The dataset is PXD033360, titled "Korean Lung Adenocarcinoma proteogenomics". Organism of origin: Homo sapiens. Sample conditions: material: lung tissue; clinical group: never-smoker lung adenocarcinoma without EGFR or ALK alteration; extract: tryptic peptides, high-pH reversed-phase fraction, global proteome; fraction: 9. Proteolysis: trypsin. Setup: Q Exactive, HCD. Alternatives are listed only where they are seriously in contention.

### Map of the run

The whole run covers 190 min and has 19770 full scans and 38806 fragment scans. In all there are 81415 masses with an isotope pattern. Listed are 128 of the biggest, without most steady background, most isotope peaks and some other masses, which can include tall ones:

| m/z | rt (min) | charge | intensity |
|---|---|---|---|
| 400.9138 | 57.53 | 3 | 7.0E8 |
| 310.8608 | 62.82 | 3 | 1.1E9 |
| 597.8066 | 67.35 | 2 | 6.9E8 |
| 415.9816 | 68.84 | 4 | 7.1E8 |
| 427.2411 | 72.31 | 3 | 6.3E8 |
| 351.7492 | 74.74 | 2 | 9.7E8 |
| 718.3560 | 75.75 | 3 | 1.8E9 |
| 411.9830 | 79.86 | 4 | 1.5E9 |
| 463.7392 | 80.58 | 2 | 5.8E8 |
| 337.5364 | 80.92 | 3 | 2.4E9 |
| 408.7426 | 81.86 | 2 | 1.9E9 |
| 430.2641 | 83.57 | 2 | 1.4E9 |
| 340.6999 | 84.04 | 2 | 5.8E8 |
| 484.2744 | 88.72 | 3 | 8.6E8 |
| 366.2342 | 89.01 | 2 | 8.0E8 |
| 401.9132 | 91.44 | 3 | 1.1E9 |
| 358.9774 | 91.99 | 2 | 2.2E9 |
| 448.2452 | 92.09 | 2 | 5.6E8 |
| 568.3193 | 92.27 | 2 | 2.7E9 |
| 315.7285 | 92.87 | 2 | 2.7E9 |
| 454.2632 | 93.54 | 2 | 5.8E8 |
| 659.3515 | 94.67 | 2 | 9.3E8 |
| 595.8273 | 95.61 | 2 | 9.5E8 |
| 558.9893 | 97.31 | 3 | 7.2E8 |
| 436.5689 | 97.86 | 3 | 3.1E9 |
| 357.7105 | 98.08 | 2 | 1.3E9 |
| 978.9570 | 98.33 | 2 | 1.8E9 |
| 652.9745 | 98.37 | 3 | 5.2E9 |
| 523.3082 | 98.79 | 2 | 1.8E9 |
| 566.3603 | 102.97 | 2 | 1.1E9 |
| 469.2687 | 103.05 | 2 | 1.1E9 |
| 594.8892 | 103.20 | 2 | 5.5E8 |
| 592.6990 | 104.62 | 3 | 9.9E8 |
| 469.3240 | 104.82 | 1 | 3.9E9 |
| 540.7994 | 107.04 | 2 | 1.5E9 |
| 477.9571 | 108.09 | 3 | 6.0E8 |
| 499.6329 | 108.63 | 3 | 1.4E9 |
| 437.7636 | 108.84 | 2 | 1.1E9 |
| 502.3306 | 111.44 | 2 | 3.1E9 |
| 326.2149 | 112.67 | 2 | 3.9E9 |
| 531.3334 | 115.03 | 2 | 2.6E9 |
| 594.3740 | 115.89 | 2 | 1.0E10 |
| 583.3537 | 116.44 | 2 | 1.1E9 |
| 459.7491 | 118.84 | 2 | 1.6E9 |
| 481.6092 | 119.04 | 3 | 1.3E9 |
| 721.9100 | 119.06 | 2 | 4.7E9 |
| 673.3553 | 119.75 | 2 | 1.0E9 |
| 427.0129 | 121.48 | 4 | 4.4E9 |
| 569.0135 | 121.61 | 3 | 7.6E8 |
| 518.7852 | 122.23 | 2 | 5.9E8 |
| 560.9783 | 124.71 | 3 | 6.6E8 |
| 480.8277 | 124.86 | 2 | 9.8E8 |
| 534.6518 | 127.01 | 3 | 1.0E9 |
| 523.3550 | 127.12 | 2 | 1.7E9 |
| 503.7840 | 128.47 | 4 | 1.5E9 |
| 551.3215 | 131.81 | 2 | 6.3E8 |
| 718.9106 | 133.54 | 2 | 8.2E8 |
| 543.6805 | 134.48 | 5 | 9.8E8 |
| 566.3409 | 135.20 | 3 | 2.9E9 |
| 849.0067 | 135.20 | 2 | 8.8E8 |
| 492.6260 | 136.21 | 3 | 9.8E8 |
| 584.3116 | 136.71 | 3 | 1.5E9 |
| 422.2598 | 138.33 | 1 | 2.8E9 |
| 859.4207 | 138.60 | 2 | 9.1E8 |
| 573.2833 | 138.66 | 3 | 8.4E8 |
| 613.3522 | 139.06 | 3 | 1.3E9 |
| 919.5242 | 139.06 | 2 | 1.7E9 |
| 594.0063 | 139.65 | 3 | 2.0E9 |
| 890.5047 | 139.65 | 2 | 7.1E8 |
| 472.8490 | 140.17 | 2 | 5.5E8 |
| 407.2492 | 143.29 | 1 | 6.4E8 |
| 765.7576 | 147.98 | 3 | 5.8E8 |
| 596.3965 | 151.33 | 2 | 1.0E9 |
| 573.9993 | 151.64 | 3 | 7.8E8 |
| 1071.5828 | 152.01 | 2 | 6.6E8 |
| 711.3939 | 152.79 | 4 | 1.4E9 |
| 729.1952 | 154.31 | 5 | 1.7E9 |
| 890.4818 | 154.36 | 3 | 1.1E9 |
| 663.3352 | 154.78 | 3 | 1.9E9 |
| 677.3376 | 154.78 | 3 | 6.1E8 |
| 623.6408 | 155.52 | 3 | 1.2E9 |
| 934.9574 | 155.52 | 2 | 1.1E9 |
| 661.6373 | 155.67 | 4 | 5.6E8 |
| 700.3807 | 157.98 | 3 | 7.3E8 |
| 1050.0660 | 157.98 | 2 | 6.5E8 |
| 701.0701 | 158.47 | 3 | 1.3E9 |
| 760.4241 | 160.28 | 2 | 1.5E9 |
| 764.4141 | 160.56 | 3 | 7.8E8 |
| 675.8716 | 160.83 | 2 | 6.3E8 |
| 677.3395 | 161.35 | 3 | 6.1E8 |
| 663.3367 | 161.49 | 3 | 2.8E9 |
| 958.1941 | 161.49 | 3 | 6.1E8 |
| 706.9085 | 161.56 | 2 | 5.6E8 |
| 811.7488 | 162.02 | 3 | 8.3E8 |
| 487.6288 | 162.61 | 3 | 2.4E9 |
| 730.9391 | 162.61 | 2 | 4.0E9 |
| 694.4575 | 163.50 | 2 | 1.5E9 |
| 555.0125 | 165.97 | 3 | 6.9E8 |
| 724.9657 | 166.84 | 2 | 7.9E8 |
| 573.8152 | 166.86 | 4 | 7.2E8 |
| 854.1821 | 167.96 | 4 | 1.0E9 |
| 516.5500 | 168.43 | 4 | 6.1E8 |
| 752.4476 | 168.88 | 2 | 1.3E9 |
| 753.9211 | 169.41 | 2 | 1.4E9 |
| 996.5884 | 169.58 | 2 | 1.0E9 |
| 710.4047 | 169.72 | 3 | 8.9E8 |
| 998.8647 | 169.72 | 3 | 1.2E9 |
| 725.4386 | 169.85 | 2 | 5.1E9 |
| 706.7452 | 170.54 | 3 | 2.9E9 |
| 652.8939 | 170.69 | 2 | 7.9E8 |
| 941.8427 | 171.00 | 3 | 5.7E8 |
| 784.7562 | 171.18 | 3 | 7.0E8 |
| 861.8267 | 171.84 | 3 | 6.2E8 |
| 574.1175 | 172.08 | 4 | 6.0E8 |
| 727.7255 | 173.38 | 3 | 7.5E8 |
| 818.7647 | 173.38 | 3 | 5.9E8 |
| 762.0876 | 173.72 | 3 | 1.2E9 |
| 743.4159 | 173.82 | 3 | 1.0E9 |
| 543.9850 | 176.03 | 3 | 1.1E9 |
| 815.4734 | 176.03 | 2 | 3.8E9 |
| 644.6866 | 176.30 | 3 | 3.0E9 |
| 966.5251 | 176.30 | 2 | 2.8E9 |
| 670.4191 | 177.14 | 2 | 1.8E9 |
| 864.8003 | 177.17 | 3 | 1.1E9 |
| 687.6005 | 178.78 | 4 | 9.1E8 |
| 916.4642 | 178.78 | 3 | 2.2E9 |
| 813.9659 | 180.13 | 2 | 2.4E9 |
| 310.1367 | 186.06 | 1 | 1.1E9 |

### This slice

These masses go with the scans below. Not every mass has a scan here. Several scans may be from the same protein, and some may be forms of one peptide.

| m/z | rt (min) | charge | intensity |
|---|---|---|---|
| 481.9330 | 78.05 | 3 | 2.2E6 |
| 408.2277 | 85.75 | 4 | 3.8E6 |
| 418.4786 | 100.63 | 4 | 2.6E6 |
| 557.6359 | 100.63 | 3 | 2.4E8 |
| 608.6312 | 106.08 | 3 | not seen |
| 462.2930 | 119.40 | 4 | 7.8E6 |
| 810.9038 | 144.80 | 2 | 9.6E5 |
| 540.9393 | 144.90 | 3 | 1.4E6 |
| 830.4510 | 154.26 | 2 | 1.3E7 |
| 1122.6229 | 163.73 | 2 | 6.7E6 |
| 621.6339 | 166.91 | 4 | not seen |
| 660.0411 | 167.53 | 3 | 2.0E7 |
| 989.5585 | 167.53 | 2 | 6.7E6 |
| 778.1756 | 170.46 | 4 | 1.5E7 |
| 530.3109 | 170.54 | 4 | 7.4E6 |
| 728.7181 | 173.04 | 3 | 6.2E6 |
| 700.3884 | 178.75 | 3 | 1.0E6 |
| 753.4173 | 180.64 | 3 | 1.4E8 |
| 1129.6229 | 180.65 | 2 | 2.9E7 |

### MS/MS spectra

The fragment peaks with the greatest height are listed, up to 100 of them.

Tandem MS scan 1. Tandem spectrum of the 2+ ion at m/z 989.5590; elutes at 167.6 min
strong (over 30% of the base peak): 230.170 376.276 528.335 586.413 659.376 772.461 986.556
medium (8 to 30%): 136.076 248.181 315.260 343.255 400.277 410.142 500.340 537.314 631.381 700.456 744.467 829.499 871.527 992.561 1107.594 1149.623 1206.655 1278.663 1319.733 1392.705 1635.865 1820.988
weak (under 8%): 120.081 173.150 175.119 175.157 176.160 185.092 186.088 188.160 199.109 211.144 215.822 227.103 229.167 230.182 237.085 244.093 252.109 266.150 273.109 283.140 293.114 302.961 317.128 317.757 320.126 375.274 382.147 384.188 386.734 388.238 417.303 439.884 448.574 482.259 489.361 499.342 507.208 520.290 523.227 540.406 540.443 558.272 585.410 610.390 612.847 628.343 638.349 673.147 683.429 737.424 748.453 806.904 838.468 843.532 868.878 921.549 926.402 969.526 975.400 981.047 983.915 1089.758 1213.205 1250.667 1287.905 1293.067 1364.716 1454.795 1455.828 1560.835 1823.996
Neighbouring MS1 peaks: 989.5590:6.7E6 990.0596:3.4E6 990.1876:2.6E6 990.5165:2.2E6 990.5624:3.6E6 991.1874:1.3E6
Marked peaks: {"376.276": "y1 +K[TMT6plex]", "489.361": "y2 +L", "586.413": "y3 +P", "700.456": "y4 +N", "829.499": "y5 +E", "992.561": "y6 +Y", "1107.594": "y7 +D", "1206.655": "y8 +V", "1319.733": "y9 +I", "1635.865": "y12 +GQM", "343.255": "b1 +[TMT6plex]-L", "400.277": "b2 +G", "528.335": "b3 +Q", "659.376": "b4 +M", "772.461": "b5 +I", "871.527": "b6 +V", "986.556": "b7 +D", "1149.623": "b8 +Y", "1278.663": "b9 +E", "1392.705": "b10 +N", "683.429": "y4-NH3", "1560.835": "y11-H2O", "969.526": "b7-NH3", "315.260": "a1", "500.340": "a3", "631.381": "a4", "744.467": "a5", "843.532": "a6", "1250.667": "a9", "1364.716": "a10", "981.047": "precursor-NH3^2+", "186.088": "internal GQ", "211.144": "internal PL", "244.093": "internal EN", "293.114": "internal YE", "317.128": "internal GQM", "507.208": "internal VDYE", "136.076": "imm Y", "230.170": "whole tag"}
Leading candidate: [TMT6plex]-LGQMIVDYENPLK[TMT6plex]
ID confidence: 99%
Source protein: Nck-associated protein 1 (NCKAP1, Q9Y2A7)

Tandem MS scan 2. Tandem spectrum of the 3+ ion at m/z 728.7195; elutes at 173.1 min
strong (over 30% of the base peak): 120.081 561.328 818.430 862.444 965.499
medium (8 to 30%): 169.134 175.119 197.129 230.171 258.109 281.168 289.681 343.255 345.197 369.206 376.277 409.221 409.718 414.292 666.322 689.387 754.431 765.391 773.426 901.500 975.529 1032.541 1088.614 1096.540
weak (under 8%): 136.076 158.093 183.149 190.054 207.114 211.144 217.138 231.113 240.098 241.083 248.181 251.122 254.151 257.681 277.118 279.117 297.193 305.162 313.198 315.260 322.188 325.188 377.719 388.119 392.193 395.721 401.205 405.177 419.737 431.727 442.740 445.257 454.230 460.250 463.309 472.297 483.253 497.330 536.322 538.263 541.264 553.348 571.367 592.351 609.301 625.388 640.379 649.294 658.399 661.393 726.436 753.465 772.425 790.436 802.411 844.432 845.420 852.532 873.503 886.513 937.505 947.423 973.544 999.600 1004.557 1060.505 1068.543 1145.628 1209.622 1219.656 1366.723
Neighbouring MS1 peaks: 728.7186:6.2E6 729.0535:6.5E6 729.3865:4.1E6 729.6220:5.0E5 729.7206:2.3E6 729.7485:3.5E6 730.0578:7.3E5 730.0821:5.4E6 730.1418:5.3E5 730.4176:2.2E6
Marked peaks: {"175.119": "y1 +R", "322.188": "y2 +F", "409.221": "y3 +S", "538.263": "y4 +E", "609.301": "y5 +A", "666.322": "y6 +G", "765.391": "y7 +V", "862.444": "y8 +P", "431.727": "y8^2+", "975.529": "y9 +L", "1088.614": "y10 +I", "1219.656": "y11 +M", "1366.723": "y12 +F", "343.255": "b1 +[TMT6plex]-L", "414.292": "b2 +A", "561.328": "b3 +M[Oxidation]", "689.387": "b4 +Q", "818.430": "b5 +E", "965.499": "b6 +F", "1096.540": "b7 +M", "1209.622": "b8 +I", "158.093": "y1-NH3", "305.162": "y2-NH3", "392.193": "y3-NH3", "649.294": "y6-NH3", "844.432": "y8-H2O", "845.420": "y8-NH3", "497.330": "b3-CH4SO", "625.388": "b4-CH4SO", "754.431": "b5-CH4SO", "901.500": "b6-CH4SO", "1032.541": "b7-CH4SO", "1145.628": "b8-CH4SO", "315.260": "a1", "661.393": "a4", "790.436": "a5", "937.505": "a6", "1068.543": "a7", "169.134": "internal PV-CO", "183.149": "internal LP-CO", "197.129": "internal PV", "211.144": "internal LP", "240.098": "internal QE-H2O", "251.122": "internal FM-CO", "254.151": "internal PVG", "258.109": "internal QE", "277.118": "internal EF", "279.117": "internal FM", "325.188": "internal PVGA", "405.177": "internal QEF", "454.230": "internal PVGAE", "541.264": "internal PVGAES", "120.081": "imm F", "230.171": "whole tag"}
Leading candidate: [TMT6plex]-LAM[Oxidation]QEFMILPVGAESFR
ID confidence: 99%
Source protein: Gamma-enolase (ENO2, P09104)

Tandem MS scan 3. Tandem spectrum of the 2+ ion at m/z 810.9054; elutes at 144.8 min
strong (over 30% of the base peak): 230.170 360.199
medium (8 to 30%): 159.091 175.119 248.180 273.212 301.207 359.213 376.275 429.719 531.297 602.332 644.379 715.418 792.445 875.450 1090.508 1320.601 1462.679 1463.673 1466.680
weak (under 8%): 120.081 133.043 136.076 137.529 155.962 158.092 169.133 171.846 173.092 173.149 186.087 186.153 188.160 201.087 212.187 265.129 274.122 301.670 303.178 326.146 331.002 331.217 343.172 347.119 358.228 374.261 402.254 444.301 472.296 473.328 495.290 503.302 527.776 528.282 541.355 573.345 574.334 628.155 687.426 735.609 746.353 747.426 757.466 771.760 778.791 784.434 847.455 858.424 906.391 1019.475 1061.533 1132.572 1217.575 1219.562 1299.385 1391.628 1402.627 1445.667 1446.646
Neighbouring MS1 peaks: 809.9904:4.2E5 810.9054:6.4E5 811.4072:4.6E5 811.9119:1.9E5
Marked peaks: {"175.119": "y1 +R", "303.178": "y2 +Q", "360.199": "y3 +G", "746.353": "y6 +WAE", "906.391": "y7 +C[Carbamidomethyl]", "1019.475": "y8 +L", "1090.508": "y9 +A", "1219.562": "y10 +E", "1320.601": "y11 +T", "301.207": "b1 +[TMT6plex]-A", "402.254": "b2 +T", "531.297": "b3 +E", "602.332": "b4 +A", "715.418": "b5 +L", "875.450": "b6 +C[Carbamidomethyl]", "1061.533": "b7 +W", "1132.572": "b8 +A", "158.092": "y1-NH3", "343.172": "y3-NH3", "273.212": "a1", "374.261": "a2", "503.302": "a3", "687.426": "a5", "847.455": "a6", "173.092": "internal EA-CO", "186.087": "internal GQ", "201.087": "internal EA", "274.122": "internal LC[Carbamidomethyl]", "347.119": "internal C[Carbamidomethyl]W", "133.043": "imm C(cam)", "159.091": "imm W", "230.170": "whole tag"}
Leading candidate: [TMT6plex]-ATEALC[Carbamidomethyl]WAEGQR
ID confidence: 99%
Source protein: U3 small nucleolar RNA-associated protein 4 homolog (UTP4, Q969X6)
Probable second peptide in the scan: [TMT6plex]-EITALAPSTMK[TMT6plex], 2+, precursor 810.48. Ions: y1 376.275, b2 472.296, b3 573.345, b4 644.379, b5 757.466, y5 792.445

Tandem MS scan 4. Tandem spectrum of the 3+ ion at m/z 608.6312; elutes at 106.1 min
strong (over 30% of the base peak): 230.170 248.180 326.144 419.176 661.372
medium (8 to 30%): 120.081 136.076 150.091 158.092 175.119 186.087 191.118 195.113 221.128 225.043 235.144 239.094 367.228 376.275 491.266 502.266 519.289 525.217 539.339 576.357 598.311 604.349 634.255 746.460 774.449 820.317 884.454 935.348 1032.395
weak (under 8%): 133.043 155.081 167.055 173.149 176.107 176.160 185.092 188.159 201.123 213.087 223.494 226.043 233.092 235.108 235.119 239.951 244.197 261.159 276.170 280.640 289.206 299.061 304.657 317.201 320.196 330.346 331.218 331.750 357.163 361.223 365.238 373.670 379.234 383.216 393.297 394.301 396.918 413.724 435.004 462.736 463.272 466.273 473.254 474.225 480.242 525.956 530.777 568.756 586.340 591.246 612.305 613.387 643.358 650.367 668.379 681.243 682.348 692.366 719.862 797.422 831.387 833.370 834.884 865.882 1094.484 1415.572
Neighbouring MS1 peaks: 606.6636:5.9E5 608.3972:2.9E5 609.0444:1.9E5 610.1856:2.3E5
Marked peaks: {"175.119": "y1 +R", "331.218": "y2 +R", "326.144": "y4^2+ +C[Carbamidomethyl]C[Carbamidomethyl]", "419.176": "y6^2+ +AD", "525.217": "y8^2+ +PD", "317.201": "b1 +[TMT6plex]-S", "491.266": "b3 +SS", "604.349": "b4 +L", "661.372": "b5 +G", "774.449": "b6 +I", "158.092": "y1-NH3", "474.225": "y3-NH3", "634.255": "y4-NH3", "820.317": "y6-NH3", "935.348": "y7-NH3", "1032.395": "y8-NH3", "473.254": "b3-H2O", "586.340": "b4-H2O", "643.358": "b5-H2O", "289.206": "a1", "463.272": "a3", "576.357": "a4", "746.460": "a6", "133.043": "imm C(cam)", "230.170": "whole tag"}
Leading candidate: [TMT6plex]-SSSLGIPDADC[Carbamidomethyl]C[Carbamidomethyl]RR selected as M+1
ID confidence: 99%
Source protein: Mitogen-activated protein kinase kinase kinase kinase 1 (MAP4K1, Q92918)

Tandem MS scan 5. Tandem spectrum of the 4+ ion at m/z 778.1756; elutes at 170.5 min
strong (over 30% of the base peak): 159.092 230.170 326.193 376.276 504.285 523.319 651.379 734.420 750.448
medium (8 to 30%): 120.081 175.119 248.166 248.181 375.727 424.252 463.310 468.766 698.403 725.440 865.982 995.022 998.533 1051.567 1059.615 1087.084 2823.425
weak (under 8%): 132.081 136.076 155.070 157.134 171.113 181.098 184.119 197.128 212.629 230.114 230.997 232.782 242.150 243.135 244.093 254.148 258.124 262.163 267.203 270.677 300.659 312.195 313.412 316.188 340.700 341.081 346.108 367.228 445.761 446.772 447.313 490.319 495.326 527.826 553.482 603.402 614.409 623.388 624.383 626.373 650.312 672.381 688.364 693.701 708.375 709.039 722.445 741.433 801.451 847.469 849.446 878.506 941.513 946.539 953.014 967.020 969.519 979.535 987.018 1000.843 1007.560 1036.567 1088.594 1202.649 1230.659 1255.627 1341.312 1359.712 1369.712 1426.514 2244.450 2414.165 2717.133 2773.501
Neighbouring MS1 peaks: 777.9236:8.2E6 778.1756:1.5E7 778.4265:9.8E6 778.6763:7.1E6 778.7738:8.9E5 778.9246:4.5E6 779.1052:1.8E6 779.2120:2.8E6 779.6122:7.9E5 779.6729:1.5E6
Marked peaks: {"175.119": "y1 +R", "734.420": "y6", "849.446": "y7 +D", "688.364": "y11^2+", "801.451": "y13^2+ +LL", "995.022": "y17^2+", "1051.567": "y18^2+ +L", "1087.084": "y19^2+ +A", "367.228": "b1 +[TMT6plex]-H", "184.119": "b1^2+", "424.252": "b2 +G", "212.629": "b2^2+", "523.319": "b3 +V", "262.163": "b3^2+", "651.379": "b4 +Q", "326.193": "b4^2+", "750.448": "b5 +V", "375.727": "b5^2+", "468.766": "b6^2+ +W", "1007.560": "b7 +A", "504.285": "b7^2+", "1230.659": "y10-NH3", "987.018": "b16-H2O^2+", "495.326": "a3", "171.113": "internal LG", "242.150": "internal QL", "243.135": "internal EL", "244.093": "internal DQ", "258.124": "internal WA", "312.195": "internal PTL", "316.188": "internal TLT", "120.081": "imm F", "159.092": "imm W", "230.170": "whole tag"}
Leading candidate: [TMT6plex]-HGVQVWALGSDQLLQELRDPTLTFR selected as M+1
ID confidence: 99%
Source protein: Mitogen-activated protein kinase kinase kinase kinase 1 (MAP4K1, Q92918)

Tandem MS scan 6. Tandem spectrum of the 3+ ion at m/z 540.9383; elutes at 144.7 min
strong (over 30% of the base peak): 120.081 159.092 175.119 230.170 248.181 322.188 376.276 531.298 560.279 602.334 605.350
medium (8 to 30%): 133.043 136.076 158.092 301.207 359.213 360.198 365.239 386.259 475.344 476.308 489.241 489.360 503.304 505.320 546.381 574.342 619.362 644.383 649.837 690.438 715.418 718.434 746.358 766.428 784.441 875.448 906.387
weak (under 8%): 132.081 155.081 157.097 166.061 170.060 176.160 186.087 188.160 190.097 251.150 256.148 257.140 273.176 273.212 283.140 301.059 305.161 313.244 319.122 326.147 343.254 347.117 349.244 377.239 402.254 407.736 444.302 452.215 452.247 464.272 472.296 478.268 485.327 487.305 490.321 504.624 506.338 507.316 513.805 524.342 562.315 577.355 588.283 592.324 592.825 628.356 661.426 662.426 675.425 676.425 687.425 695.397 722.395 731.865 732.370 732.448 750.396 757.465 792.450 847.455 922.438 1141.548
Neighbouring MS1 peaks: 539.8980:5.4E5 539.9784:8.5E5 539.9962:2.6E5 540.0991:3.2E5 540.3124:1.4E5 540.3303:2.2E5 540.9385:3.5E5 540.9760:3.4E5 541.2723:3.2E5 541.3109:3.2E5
Same neutral mass as scan 3, at another charge and at about the same time. Recurring here: that scan's b3, b4, b5, b6, y1, y3, y6 and y7.
Marked peaks: {"175.119": "y1 +R", "360.198": "y3 +GQ", "489.241": "y4 +E", "560.279": "y5 +A", "746.358": "y6 +W", "906.387": "y7 +C[Carbamidomethyl]", "301.207": "b1 +[TMT6plex]-A", "402.254": "b2 +T", "531.298": "b3 +E", "602.334": "b4 +A", "715.418": "b5 +L", "875.448": "b6 +C[Carbamidomethyl]", "158.092": "y1-NH3", "273.212": "a1", "503.304": "a3", "574.342": "a4", "687.425": "a5", "847.455": "a6", "133.043": "imm C(cam)", "159.092": "imm W", "230.170": "whole tag"}
Leading candidate: [TMT6plex]-ATEALC[Carbamidomethyl]WAEGQR
ID confidence: 99%
Source protein: U3 small nucleolar RNA-associated protein 4 homolog (UTP4, Q969X6)
Probable second peptide in the scan: [TMT6plex]-EITALAPSTMK[TMT6plex], 3+, precursor 540.65. Ions: y1 376.276, b2 472.296, y2 507.316, b4 644.383, y4 695.397, b5 757.465, y5 792.450

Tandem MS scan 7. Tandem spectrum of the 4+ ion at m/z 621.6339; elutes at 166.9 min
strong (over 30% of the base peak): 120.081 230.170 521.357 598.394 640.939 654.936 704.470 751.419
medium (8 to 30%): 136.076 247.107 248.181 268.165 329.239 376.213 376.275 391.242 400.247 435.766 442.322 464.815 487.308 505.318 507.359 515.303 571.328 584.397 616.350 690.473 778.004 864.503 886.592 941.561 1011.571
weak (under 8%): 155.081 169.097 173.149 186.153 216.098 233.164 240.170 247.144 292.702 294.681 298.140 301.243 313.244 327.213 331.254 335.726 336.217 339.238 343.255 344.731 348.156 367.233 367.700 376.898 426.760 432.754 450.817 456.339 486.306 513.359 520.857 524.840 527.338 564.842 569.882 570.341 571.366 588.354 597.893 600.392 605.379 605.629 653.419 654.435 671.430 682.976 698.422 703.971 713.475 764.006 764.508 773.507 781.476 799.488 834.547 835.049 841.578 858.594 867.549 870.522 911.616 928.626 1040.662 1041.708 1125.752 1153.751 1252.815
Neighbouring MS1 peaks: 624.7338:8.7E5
Marked peaks: {"376.275": "y1 +K[TMT6plex]", "505.318": "y2 +E", "329.239": "b1 +[TMT6plex]-V", "442.322": "b2 +L", "571.366": "b3 +E", "928.626": "b4 +K[TMT6plex]", "464.815": "b4^2+", "1041.708": "b5 +L", "521.357": "b5^2+", "569.882": "b6^2+ +P", "598.394": "b7^2+ +G", "654.936": "b8^2+ +L", "704.470": "b9^2+ +V", "778.004": "b10^2+ +F", "834.547": "b11^2+ +L", "487.308": "y2-H2O", "588.354": "y3-CH4SO", "751.419": "y4-CH4SO", "864.503": "y5-CH4SO", "1011.571": "y6-CH4SO", "301.243": "a1", "605.379": "precursor-CH4SO^4+", "155.081": "internal PG", "247.144": "internal VF", "268.165": "internal LPG", "367.233": "internal PGLV", "600.392": "internal LEK[TMT6plex]", "713.475": "internal LEK[TMT6plex]L", "120.081": "imm F", "136.076": "imm Y", "230.170": "whole tag", "605.629": "precursor-CH4SO^4+ 13C", "835.049": "b11^2+ 13C"}
Leading candidate: [TMT6plex]-VLEK[TMT6plex]LPGLVFLYM[Oxidation]EK[TMT6plex] selected as M+1
ID confidence: 90%
Source protein: Prolargin (PRELP, P51888)

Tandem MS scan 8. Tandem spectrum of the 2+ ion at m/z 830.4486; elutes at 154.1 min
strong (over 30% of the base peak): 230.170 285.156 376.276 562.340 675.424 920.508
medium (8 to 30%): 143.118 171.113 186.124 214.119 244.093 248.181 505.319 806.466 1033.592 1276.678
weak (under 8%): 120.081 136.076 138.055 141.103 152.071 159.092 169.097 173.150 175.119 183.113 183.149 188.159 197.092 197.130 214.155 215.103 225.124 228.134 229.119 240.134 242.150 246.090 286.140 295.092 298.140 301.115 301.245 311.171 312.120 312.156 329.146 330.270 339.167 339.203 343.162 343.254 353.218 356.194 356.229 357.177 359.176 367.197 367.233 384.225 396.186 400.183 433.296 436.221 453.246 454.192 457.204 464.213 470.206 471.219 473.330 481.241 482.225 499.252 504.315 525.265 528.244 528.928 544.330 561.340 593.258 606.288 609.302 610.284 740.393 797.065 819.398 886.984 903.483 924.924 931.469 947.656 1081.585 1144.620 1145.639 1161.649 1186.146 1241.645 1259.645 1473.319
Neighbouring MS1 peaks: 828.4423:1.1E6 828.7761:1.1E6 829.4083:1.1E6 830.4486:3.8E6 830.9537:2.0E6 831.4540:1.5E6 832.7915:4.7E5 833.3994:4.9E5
Marked peaks: {"376.276": "y1 +K[TMT6plex]", "505.319": "y2 +E", "562.340": "y3 +G", "675.424": "y4 +L", "806.466": "y5 +M", "920.508": "y6 +N", "1033.592": "y7 +L", "1161.649": "y8 +Q", "1276.678": "y9 +D", "171.113": "b2 +GL", "285.156": "b3 +N", "384.225": "b4 +V", "499.252": "b5 +D", "740.393": "b7 +QL", "544.330": "y3-H2O", "903.483": "y6-NH3", "1144.620": "y8-NH3", "1259.645": "y9-NH3", "367.197": "b4-NH3", "481.241": "b5-H2O", "482.225": "b5-NH3", "609.302": "b6-H2O", "610.284": "b6-NH3", "143.118": "a2", "356.229": "a4", "186.124": "internal NV-CO", "214.119": "internal NV", "214.155": "internal QL-CO", "215.103": "internal VD", "228.134": "internal LN", "242.150": "internal QL", "244.093": "internal DQ", "246.090": "internal NM", "329.146": "internal NVD", "343.162": "internal VDQ", "356.194": "internal QLN", "357.177": "internal DQL", "359.176": "internal LNM", "457.204": "internal NVDQ", "471.219": "internal DQLN", "230.170": "whole tag"}
Leading candidate: GLNVDQLNMLGEK[TMT6plex]
ID confidence: 99%
Source protein: Signal transducer and activator of transcription 1-alpha/beta (STAT1, P42224)

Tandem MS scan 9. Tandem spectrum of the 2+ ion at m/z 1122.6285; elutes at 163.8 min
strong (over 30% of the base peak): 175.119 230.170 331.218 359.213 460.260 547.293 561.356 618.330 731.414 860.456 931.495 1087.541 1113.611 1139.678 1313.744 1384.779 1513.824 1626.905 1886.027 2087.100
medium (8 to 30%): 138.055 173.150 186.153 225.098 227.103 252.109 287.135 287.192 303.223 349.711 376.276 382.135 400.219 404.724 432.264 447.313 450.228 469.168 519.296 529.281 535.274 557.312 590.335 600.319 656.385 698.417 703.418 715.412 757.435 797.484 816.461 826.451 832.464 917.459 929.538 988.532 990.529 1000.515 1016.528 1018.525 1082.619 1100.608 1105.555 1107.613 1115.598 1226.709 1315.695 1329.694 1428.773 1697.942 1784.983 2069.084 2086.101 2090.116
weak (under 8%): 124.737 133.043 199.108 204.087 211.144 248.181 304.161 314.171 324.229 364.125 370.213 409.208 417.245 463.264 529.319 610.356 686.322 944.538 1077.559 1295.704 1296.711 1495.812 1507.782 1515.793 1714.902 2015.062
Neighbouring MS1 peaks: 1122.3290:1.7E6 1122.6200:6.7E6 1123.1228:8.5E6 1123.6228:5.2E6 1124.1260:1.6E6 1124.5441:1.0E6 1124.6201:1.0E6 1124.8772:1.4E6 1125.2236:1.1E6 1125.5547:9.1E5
Marked peaks: {"175.119": "y1 +R", "304.161": "y2 +E", "417.245": "y3 +L", "715.412": "y6 +GQI", "816.461": "y7 +T", "929.538": "y8 +L", "1139.678": "y10 +PL", "1226.709": "y11 +S", "1313.744": "y12 +S", "1384.779": "y13 +A", "1513.824": "y14 +E", "1626.905": "y15 +L", "1697.942": "y16 +A", "1784.983": "y17 +S", "1886.027": "y18 +T", "359.213": "b1 +[TMT6plex]-E", "460.260": "b2 +T", "547.293": "b3 +S", "618.330": "b4 +A", "731.414": "b5 +L", "860.456": "b6 +E", "931.495": "b7 +A", "1018.525": "b8 +S", "1105.555": "b9 +S", "1315.695": "b11 +PL", "1428.773": "b12 +L", "1714.902": "b15 +TGQ", "287.135": "y2-NH3", "400.219": "y3-NH3", "1296.711": "y12-NH3", "1495.812": "y14-H2O", "529.281": "b3-H2O", "600.319": "b4-H2O", "1000.515": "b8-H2O", "1087.541": "b9-H2O", "331.218": "a1", "432.264": "a2", "519.296": "a3", "590.335": "a4", "703.418": "a5", "832.464": "a6", "990.529": "a8", "1077.559": "a9", "1113.611": "precursor-H2O^2+", "211.144": "internal PL", "314.171": "internal ALE", "324.229": "internal PLL", "610.356": "internal PLLTGQ", "230.170": "whole tag"}
Leading candidate: [TMT6plex]-ETSALEASSPLLTGQILER
ID confidence: 90%
Source protein: Conserved oligomeric Golgi complex subunit 2 (COG2, Q14746)

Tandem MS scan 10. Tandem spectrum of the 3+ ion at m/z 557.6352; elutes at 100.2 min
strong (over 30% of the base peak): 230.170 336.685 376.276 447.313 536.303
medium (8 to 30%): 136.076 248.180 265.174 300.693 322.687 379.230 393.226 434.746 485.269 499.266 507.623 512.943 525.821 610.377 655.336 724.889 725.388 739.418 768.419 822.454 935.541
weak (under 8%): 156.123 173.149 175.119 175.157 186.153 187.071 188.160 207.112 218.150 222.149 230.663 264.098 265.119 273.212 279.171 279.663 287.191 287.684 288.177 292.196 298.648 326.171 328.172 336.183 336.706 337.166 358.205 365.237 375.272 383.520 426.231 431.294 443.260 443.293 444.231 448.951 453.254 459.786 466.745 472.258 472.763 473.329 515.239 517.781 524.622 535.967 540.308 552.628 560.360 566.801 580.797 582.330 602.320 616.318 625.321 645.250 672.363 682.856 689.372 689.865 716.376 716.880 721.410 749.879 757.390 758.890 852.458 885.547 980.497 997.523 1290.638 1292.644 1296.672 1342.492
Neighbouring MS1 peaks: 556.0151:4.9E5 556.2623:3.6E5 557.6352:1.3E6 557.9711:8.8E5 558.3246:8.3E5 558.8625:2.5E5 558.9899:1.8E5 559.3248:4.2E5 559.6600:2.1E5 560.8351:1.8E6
Marked peaks: {"376.276": "y1 +K[TMT6plex]", "447.313": "y2 +A", "610.377": "y3 +Y", "739.418": "y4 +E", "287.191": "b1 +[TMT6plex]-G", "443.293": "b2 +R", "222.149": "b2^2+", "279.171": "b3^2+ +N", "672.363": "b4 +D", "336.685": "b4^2+", "393.226": "b5^2+ +L", "466.745": "b6^2+ +M[Oxidation]", "721.410": "y4-H2O", "822.454": "y5-CH4SO", "935.541": "y6-CH4SO", "540.308": "b3-NH3", "655.336": "b4-NH3", "328.172": "b4-NH3^2+", "768.419": "b5-NH3", "997.523": "b7-CH4SO", "536.303": "precursor-CH4SO^3+", "136.076": "imm Y", "230.170": "whole tag"}
Leading candidate: [TMT6plex]-GRNDLM[Oxidation]EYAK[TMT6plex]
ID confidence: 99%
Source protein: Argininosuccinate synthase (ASS1, P00966)

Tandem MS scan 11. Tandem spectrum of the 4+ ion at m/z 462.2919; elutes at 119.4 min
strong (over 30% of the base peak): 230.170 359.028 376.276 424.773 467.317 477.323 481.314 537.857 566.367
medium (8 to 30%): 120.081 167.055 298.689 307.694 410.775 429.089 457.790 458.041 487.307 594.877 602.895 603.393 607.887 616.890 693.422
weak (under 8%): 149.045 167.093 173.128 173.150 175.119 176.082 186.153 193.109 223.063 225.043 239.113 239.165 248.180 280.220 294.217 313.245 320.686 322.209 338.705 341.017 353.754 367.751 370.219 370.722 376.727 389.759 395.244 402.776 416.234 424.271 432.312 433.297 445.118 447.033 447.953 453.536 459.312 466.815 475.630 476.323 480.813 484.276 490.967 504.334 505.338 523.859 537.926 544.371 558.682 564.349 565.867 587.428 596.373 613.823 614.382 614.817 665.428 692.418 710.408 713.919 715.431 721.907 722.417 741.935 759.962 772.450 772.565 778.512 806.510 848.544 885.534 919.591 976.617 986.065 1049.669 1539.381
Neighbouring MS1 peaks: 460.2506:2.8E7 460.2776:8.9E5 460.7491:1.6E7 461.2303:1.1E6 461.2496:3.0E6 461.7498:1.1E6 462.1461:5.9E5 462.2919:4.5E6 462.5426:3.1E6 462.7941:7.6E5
Marked peaks: {"376.276": "y1 +K[TMT6plex]", "477.323": "y2 +T", "239.165": "y2^2+", "614.382": "y3 +H", "307.694": "y3^2+", "715.431": "y4 +T", "772.450": "y5 +G", "885.534": "y6 +L", "587.428": "b1 +[TMT6plex]-K[TMT6plex]", "294.217": "b1^2+", "367.751": "b2^2+ +F", "848.544": "b3 +N", "424.773": "b3^2+", "481.314": "b4^2+ +I", "537.857": "b5^2+ +L", "566.367": "b6^2+ +G", "616.890": "b7^2+ +T", "490.967": "b9^3+ +HT", "459.312": "y2-H2O", "596.373": "y3-H2O", "298.689": "y3-H2O^2+", "607.887": "b7-H2O^2+", "457.790": "precursor-H2O^4+", "458.041": "precursor-NH3^4+", "239.113": "internal TH", "120.081": "imm F", "230.170": "whole tag"}
Leading candidate: [TMT6plex]-K[TMT6plex]FNILGTHTK[TMT6plex]
ID confidence: 99%
Source protein: Signal transducer and activator of transcription 1-alpha/beta (STAT1, P42224)

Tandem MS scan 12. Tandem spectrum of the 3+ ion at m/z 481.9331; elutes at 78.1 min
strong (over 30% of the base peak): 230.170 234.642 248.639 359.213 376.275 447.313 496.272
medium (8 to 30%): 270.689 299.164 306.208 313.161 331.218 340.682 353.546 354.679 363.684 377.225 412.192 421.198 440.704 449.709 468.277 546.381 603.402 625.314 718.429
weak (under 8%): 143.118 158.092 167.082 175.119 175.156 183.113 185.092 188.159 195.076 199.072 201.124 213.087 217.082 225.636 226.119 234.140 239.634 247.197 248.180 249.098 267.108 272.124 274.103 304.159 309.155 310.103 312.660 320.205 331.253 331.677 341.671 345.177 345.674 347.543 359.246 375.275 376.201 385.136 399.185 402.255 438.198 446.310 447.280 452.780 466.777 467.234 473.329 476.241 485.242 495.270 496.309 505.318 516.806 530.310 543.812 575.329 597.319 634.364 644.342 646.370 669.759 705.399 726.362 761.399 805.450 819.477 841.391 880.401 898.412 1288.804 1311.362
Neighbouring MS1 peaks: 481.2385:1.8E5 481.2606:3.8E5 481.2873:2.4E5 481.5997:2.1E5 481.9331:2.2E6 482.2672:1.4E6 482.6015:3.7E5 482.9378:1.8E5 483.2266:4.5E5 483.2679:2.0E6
Marked peaks: {"376.275": "y1 +K[TMT6plex]", "447.313": "y2 +A", "546.381": "y3 +V", "603.402": "y4 +G", "718.429": "y5 +N[Deamidated]", "819.477": "y6 +T", "359.213": "b1 +[TMT6plex]-E", "496.272": "b2 +H", "248.639": "b2^2+", "625.314": "b3 +E", "313.161": "b3^2+", "726.362": "b4 +T", "363.684": "b4^2+", "841.391": "b5 +N[Deamidated]", "421.198": "b5^2+", "898.412": "b6 +G", "449.709": "b6^2+", "359.246": "y1-NH3", "239.634": "b2-H2O^2+", "304.159": "b3-H2O^2+", "354.679": "b4-H2O^2+", "412.192": "b5-H2O^2+", "880.401": "b6-H2O", "440.704": "b6-H2O^2+", "331.218": "a1", "468.277": "a2", "597.319": "a3", "199.072": "internal TN[Deamidated]-H2O", "217.082": "internal TN[Deamidated]", "249.098": "internal HE-H2O", "267.108": "internal HE", "272.124": "internal N[Deamidated]GV", "274.103": "internal TN[Deamidated]G", "230.170": "whole tag"}
Leading candidate: [TMT6plex]-EHETN[Deamidated]GVAK[TMT6plex]
ID confidence: 99%
Source protein: Signal transducer and activator of transcription 1-alpha/beta (STAT1, P42224)

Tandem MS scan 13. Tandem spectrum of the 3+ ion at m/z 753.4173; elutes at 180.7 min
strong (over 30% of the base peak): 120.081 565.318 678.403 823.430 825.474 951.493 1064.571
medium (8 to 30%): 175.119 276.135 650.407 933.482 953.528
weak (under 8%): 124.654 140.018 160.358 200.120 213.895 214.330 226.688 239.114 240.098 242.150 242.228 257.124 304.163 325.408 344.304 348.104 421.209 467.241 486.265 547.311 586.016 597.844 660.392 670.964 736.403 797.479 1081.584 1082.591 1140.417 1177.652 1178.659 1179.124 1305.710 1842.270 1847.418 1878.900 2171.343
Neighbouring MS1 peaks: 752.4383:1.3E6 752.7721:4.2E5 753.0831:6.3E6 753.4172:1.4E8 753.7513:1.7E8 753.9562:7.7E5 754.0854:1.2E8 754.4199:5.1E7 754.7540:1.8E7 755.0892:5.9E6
Marked peaks: {"175.119": "y1 +R", "304.163": "y2 +E", "736.403": "y6", "823.430": "y7 +S", "951.493": "y8 +Q", "1064.571": "y9 +I", "1177.652": "y10 +L", "1305.710": "y11 +Q", "565.318": "b3 +[TMT6plex]-TFS", "678.403": "b4 +L", "825.474": "b5 +F", "953.528": "b6 +Q", "1081.584": "b7 +Q", "933.482": "y8-H2O", "467.241": "y8-H2O^2+", "547.311": "b3-H2O", "660.392": "b4-H2O", "650.407": "a4", "797.479": "a5", "242.150": "internal QL", "257.124": "internal QQ", "276.135": "internal FQ", "421.209": "internal SSFV", "120.081": "imm F", "1082.591": "b7 13C", "1178.659": "y10 13C"}
Leading candidate: [TMT6plex]-TFSLFQQLIQSSFVVER
ID confidence: 99%
Source protein: Signal transducer and activator of transcription 1-alpha/beta (STAT1, P42224)

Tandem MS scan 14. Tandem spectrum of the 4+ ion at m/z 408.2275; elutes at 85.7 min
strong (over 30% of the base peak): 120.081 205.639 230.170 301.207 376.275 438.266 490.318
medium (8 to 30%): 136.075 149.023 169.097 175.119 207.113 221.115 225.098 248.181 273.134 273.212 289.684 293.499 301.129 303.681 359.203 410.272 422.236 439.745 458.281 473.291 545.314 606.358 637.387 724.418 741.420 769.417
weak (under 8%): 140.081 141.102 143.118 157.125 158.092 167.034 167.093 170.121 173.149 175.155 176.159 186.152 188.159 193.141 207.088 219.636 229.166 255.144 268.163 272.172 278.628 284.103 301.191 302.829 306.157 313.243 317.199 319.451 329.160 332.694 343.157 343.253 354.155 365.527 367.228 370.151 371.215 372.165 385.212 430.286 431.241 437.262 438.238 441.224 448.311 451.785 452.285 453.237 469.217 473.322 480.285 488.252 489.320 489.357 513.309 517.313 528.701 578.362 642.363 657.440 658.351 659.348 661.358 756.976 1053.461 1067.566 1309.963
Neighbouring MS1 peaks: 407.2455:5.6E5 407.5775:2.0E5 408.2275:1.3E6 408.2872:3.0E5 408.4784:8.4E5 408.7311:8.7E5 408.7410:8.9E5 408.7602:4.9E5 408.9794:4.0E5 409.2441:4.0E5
Marked peaks: {"376.275": "y1 +K[TMT6plex]", "490.318": "y2 +N", "637.387": "y3 +F", "724.418": "y4 +S", "431.241": "y5^2+ +H", "301.207": "b1 +[TMT6plex]-A", "438.266": "b2 +H", "219.636": "b2^2+", "268.163": "b3^2+ +P", "606.358": "b4 +A", "303.681": "b4^2+", "769.417": "b5 +Y", "385.212": "b5^2+", "302.829": "b6^3+ +H", "473.291": "y2-NH3", "422.236": "y5-H2O^2+", "517.313": "b3-H2O", "488.252": "b7-H2O^2+", "273.212": "a1", "410.272": "a2", "578.362": "a4", "741.420": "a5", "141.102": "internal PA-CO", "169.097": "internal PA", "207.088": "internal HS-H2O", "225.098": "internal HS", "273.134": "internal YH-CO", "301.129": "internal YH", "306.157": "internal HPA", "372.165": "internal AYH", "469.217": "internal HPAY", "120.081": "imm F", "136.075": "imm Y", "230.170": "whole tag"}
Leading candidate: [TMT6plex]-AHPAYHSFNK[TMT6plex]
ID confidence: 99%
Source protein: Conserved oligomeric Golgi complex subunit 2 (COG2, Q14746)

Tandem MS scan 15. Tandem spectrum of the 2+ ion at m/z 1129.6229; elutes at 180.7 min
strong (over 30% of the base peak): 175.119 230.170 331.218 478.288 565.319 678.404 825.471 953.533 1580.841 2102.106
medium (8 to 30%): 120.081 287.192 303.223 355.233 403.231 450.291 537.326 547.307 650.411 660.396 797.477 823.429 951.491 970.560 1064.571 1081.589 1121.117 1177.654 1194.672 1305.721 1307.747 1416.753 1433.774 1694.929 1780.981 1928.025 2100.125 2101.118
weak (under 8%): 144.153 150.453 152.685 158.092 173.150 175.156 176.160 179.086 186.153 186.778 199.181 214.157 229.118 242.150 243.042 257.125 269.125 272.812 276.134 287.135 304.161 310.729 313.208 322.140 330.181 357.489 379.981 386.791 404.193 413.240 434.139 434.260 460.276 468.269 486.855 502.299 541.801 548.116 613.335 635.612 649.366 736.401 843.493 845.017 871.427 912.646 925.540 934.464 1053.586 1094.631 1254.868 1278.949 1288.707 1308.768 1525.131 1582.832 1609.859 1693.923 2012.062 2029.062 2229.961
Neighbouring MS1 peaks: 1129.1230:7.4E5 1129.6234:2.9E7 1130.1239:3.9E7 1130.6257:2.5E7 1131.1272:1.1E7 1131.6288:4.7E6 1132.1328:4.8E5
The same neutral mass as scan 13, at another charge and at about the same time. Recurring here: that scan's y1, y2, y6, y7, y8, y9, y10 and y11.
Marked peaks: {"175.119": "y1 +R", "304.161": "y2 +E", "403.231": "y3 +V", "502.299": "y4 +V", "649.366": "y5 +F", "736.401": "y6 +S", "823.429": "y7 +S", "951.491": "y8 +Q", "1064.571": "y9 +I", "1177.654": "y10 +L", "1305.721": "y11 +Q", "1433.774": "y12 +Q", "1580.841": "y13 +F", "1693.923": "y14 +L", "1928.025": "y16 +FS", "331.218": "b1 +[TMT6plex]-T", "478.288": "b2 +F", "565.319": "b3 +S", "678.404": "b4 +L", "825.471": "b5 +F", "953.533": "b6 +Q", "1081.589": "b7 +Q", "1194.672": "b8 +L", "1307.747": "b9 +I", "158.092": "y1-NH3", "287.135": "y2-NH3", "934.464": "y8-NH3", "1416.753": "y12-NH3", "460.276": "b2-H2O", "547.307": "b3-H2O", "660.396": "b4-H2O", "303.223": "a1", "450.291": "a2", "537.326": "a3", "650.411": "a4", "797.477": "a5", "925.540": "a6", "1121.117": "precursor-NH3^2+", "214.157": "internal QL-CO", "229.118": "internal VE", "242.150": "internal QL", "257.125": "internal QQ", "276.134": "internal FQ", "322.140": "internal SSF", "355.233": "internal QLI", "404.193": "internal FQQ", "120.081": "imm F", "230.170": "whole tag", "1694.929": "y14 13C"}
Leading candidate: [TMT6plex]-TFSLFQQLIQSSFVVER
ID confidence: 99%
Source protein: Signal transducer and activator of transcription 1-alpha/beta (STAT1, P42224)

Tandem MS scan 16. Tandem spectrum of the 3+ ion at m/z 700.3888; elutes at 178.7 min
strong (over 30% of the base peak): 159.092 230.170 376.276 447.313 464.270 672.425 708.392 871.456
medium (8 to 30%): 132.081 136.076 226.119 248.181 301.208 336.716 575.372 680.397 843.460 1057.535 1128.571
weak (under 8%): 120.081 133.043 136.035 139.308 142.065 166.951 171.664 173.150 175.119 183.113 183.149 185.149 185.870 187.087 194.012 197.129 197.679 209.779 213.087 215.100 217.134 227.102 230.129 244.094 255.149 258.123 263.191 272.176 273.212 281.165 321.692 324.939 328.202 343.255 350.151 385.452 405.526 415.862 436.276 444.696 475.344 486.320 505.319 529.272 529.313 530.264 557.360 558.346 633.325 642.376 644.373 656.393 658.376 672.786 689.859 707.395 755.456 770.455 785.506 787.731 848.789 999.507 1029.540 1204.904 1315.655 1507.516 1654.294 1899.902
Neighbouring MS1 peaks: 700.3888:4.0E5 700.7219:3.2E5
Marked peaks: {"376.276": "y1 +K[TMT6plex]", "447.313": "y2 +A", "575.372": "y3 +Q", "672.425": "y4 +P", "336.716": "y4^2+", "785.506": "y5 +L", "301.208": "b1 +[TMT6plex]-A", "464.270": "b2 +Y", "708.392": "b4 +PF", "871.456": "b5 +Y", "1057.535": "b6 +W", "1128.571": "b7 +A", "557.360": "y3-H2O", "558.346": "y3-NH3", "328.202": "y4-NH3^2+", "273.212": "a1", "436.276": "a2", "680.397": "a4", "843.460": "a5", "1029.540": "a6", "226.119": "internal PQ", "230.129": "internal WA-CO", "258.123": "internal WA", "350.151": "internal YW", "120.081": "imm F", "136.076": "imm Y", "159.092": "imm W", "230.170": "whole tag"}
Leading candidate: [TMT6plex]-AYPFYWAWLPQAK[TMT6plex]
ID confidence: 99%
Source protein: Phosphatidylinositol 4-kinase type 2-alpha (PI4K2A, Q9BTU6)

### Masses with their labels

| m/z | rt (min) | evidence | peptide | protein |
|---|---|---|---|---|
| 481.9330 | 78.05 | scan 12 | [TMT6plex]-EHETN[Deamidated]GVAK[TMT6plex] | STAT1 |
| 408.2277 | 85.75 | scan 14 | [TMT6plex]-AHPAYHSFNK[TMT6plex] | COG2 |
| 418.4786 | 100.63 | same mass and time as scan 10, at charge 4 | [TMT6plex]-GRNDLM[Oxidation]EYAK[TMT6plex] | ASS1 |
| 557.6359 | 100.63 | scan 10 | [TMT6plex]-GRNDLM[Oxidation]EYAK[TMT6plex] | ASS1 |
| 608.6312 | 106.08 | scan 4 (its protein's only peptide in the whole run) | [TMT6plex]-SSSLGIPDADC[Carbamidomethyl]C[Carbamidomethyl]RR selected as M+1 | MAP4K1 (rests on one peptide) |
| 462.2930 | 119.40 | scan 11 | [TMT6plex]-K[TMT6plex]FNILGTHTK[TMT6plex] | STAT1 |
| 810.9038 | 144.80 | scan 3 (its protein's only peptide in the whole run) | [TMT6plex]-ATEALC[Carbamidomethyl]WAEGQR | UTP4 (rests on one peptide) |
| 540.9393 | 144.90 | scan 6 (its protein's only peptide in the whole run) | [TMT6plex]-ATEALC[Carbamidomethyl]WAEGQR | UTP4 (rests on one peptide) |
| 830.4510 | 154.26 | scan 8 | GLNVDQLNMLGEK[TMT6plex] | STAT1 |
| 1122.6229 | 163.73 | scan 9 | [TMT6plex]-ETSALEASSPLLTGQILER | COG2 |
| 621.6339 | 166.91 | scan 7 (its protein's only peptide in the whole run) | [TMT6plex]-VLEK[TMT6plex]LPGLVFLYM[Oxidation]EK[TMT6plex] selected as M+1 | PRELP (rests on one peptide) |
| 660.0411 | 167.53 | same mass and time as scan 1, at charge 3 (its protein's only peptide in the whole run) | [TMT6plex]-LGQMIVDYENPLK[TMT6plex] | NCKAP1 (rests on one peptide) |
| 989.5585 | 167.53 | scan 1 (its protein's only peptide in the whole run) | [TMT6plex]-LGQMIVDYENPLK[TMT6plex] | NCKAP1 (rests on one peptide) |
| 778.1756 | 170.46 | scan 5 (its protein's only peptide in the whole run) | [TMT6plex]-HGVQVWALGSDQLLQELRDPTLTFR selected as M+1 | MAP4K1 (rests on one peptide) |
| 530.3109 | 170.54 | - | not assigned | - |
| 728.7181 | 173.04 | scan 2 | [TMT6plex]-LAM[Oxidation]QEFMILPVGAESFR | ENO2 |
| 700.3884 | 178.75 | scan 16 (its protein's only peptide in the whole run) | [TMT6plex]-AYPFYWAWLPQAK[TMT6plex] | PI4K2A (rests on one peptide) |
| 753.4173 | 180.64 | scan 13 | [TMT6plex]-TFSLFQQLIQSSFVVER | STAT1 |
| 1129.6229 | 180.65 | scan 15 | [TMT6plex]-TFSLFQQLIQSSFVVER | STAT1 |

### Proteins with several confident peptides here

- Scans 4 and 5: 2 peptides of Mitogen-activated protein kinase kinase kinase kinase 1 (MAP4K1, Q92918). These scans cover residues 324-337 and 769-793 of its 833 residues.
- Scans 8, 11, 12, 13 and 15: 4 peptides of Signal transducer and activator of transcription 1-alpha/beta (STAT1, P42224). These scans cover residues 181-189, 305-321, 379-388 and 513-525 of its 750 residues.
- Scans 9 and 14: 2 peptides of Conserved oligomeric Golgi complex subunit 2 (COG2, Q14746). These scans cover residues 154-172 and 369-378 of its 738 residues.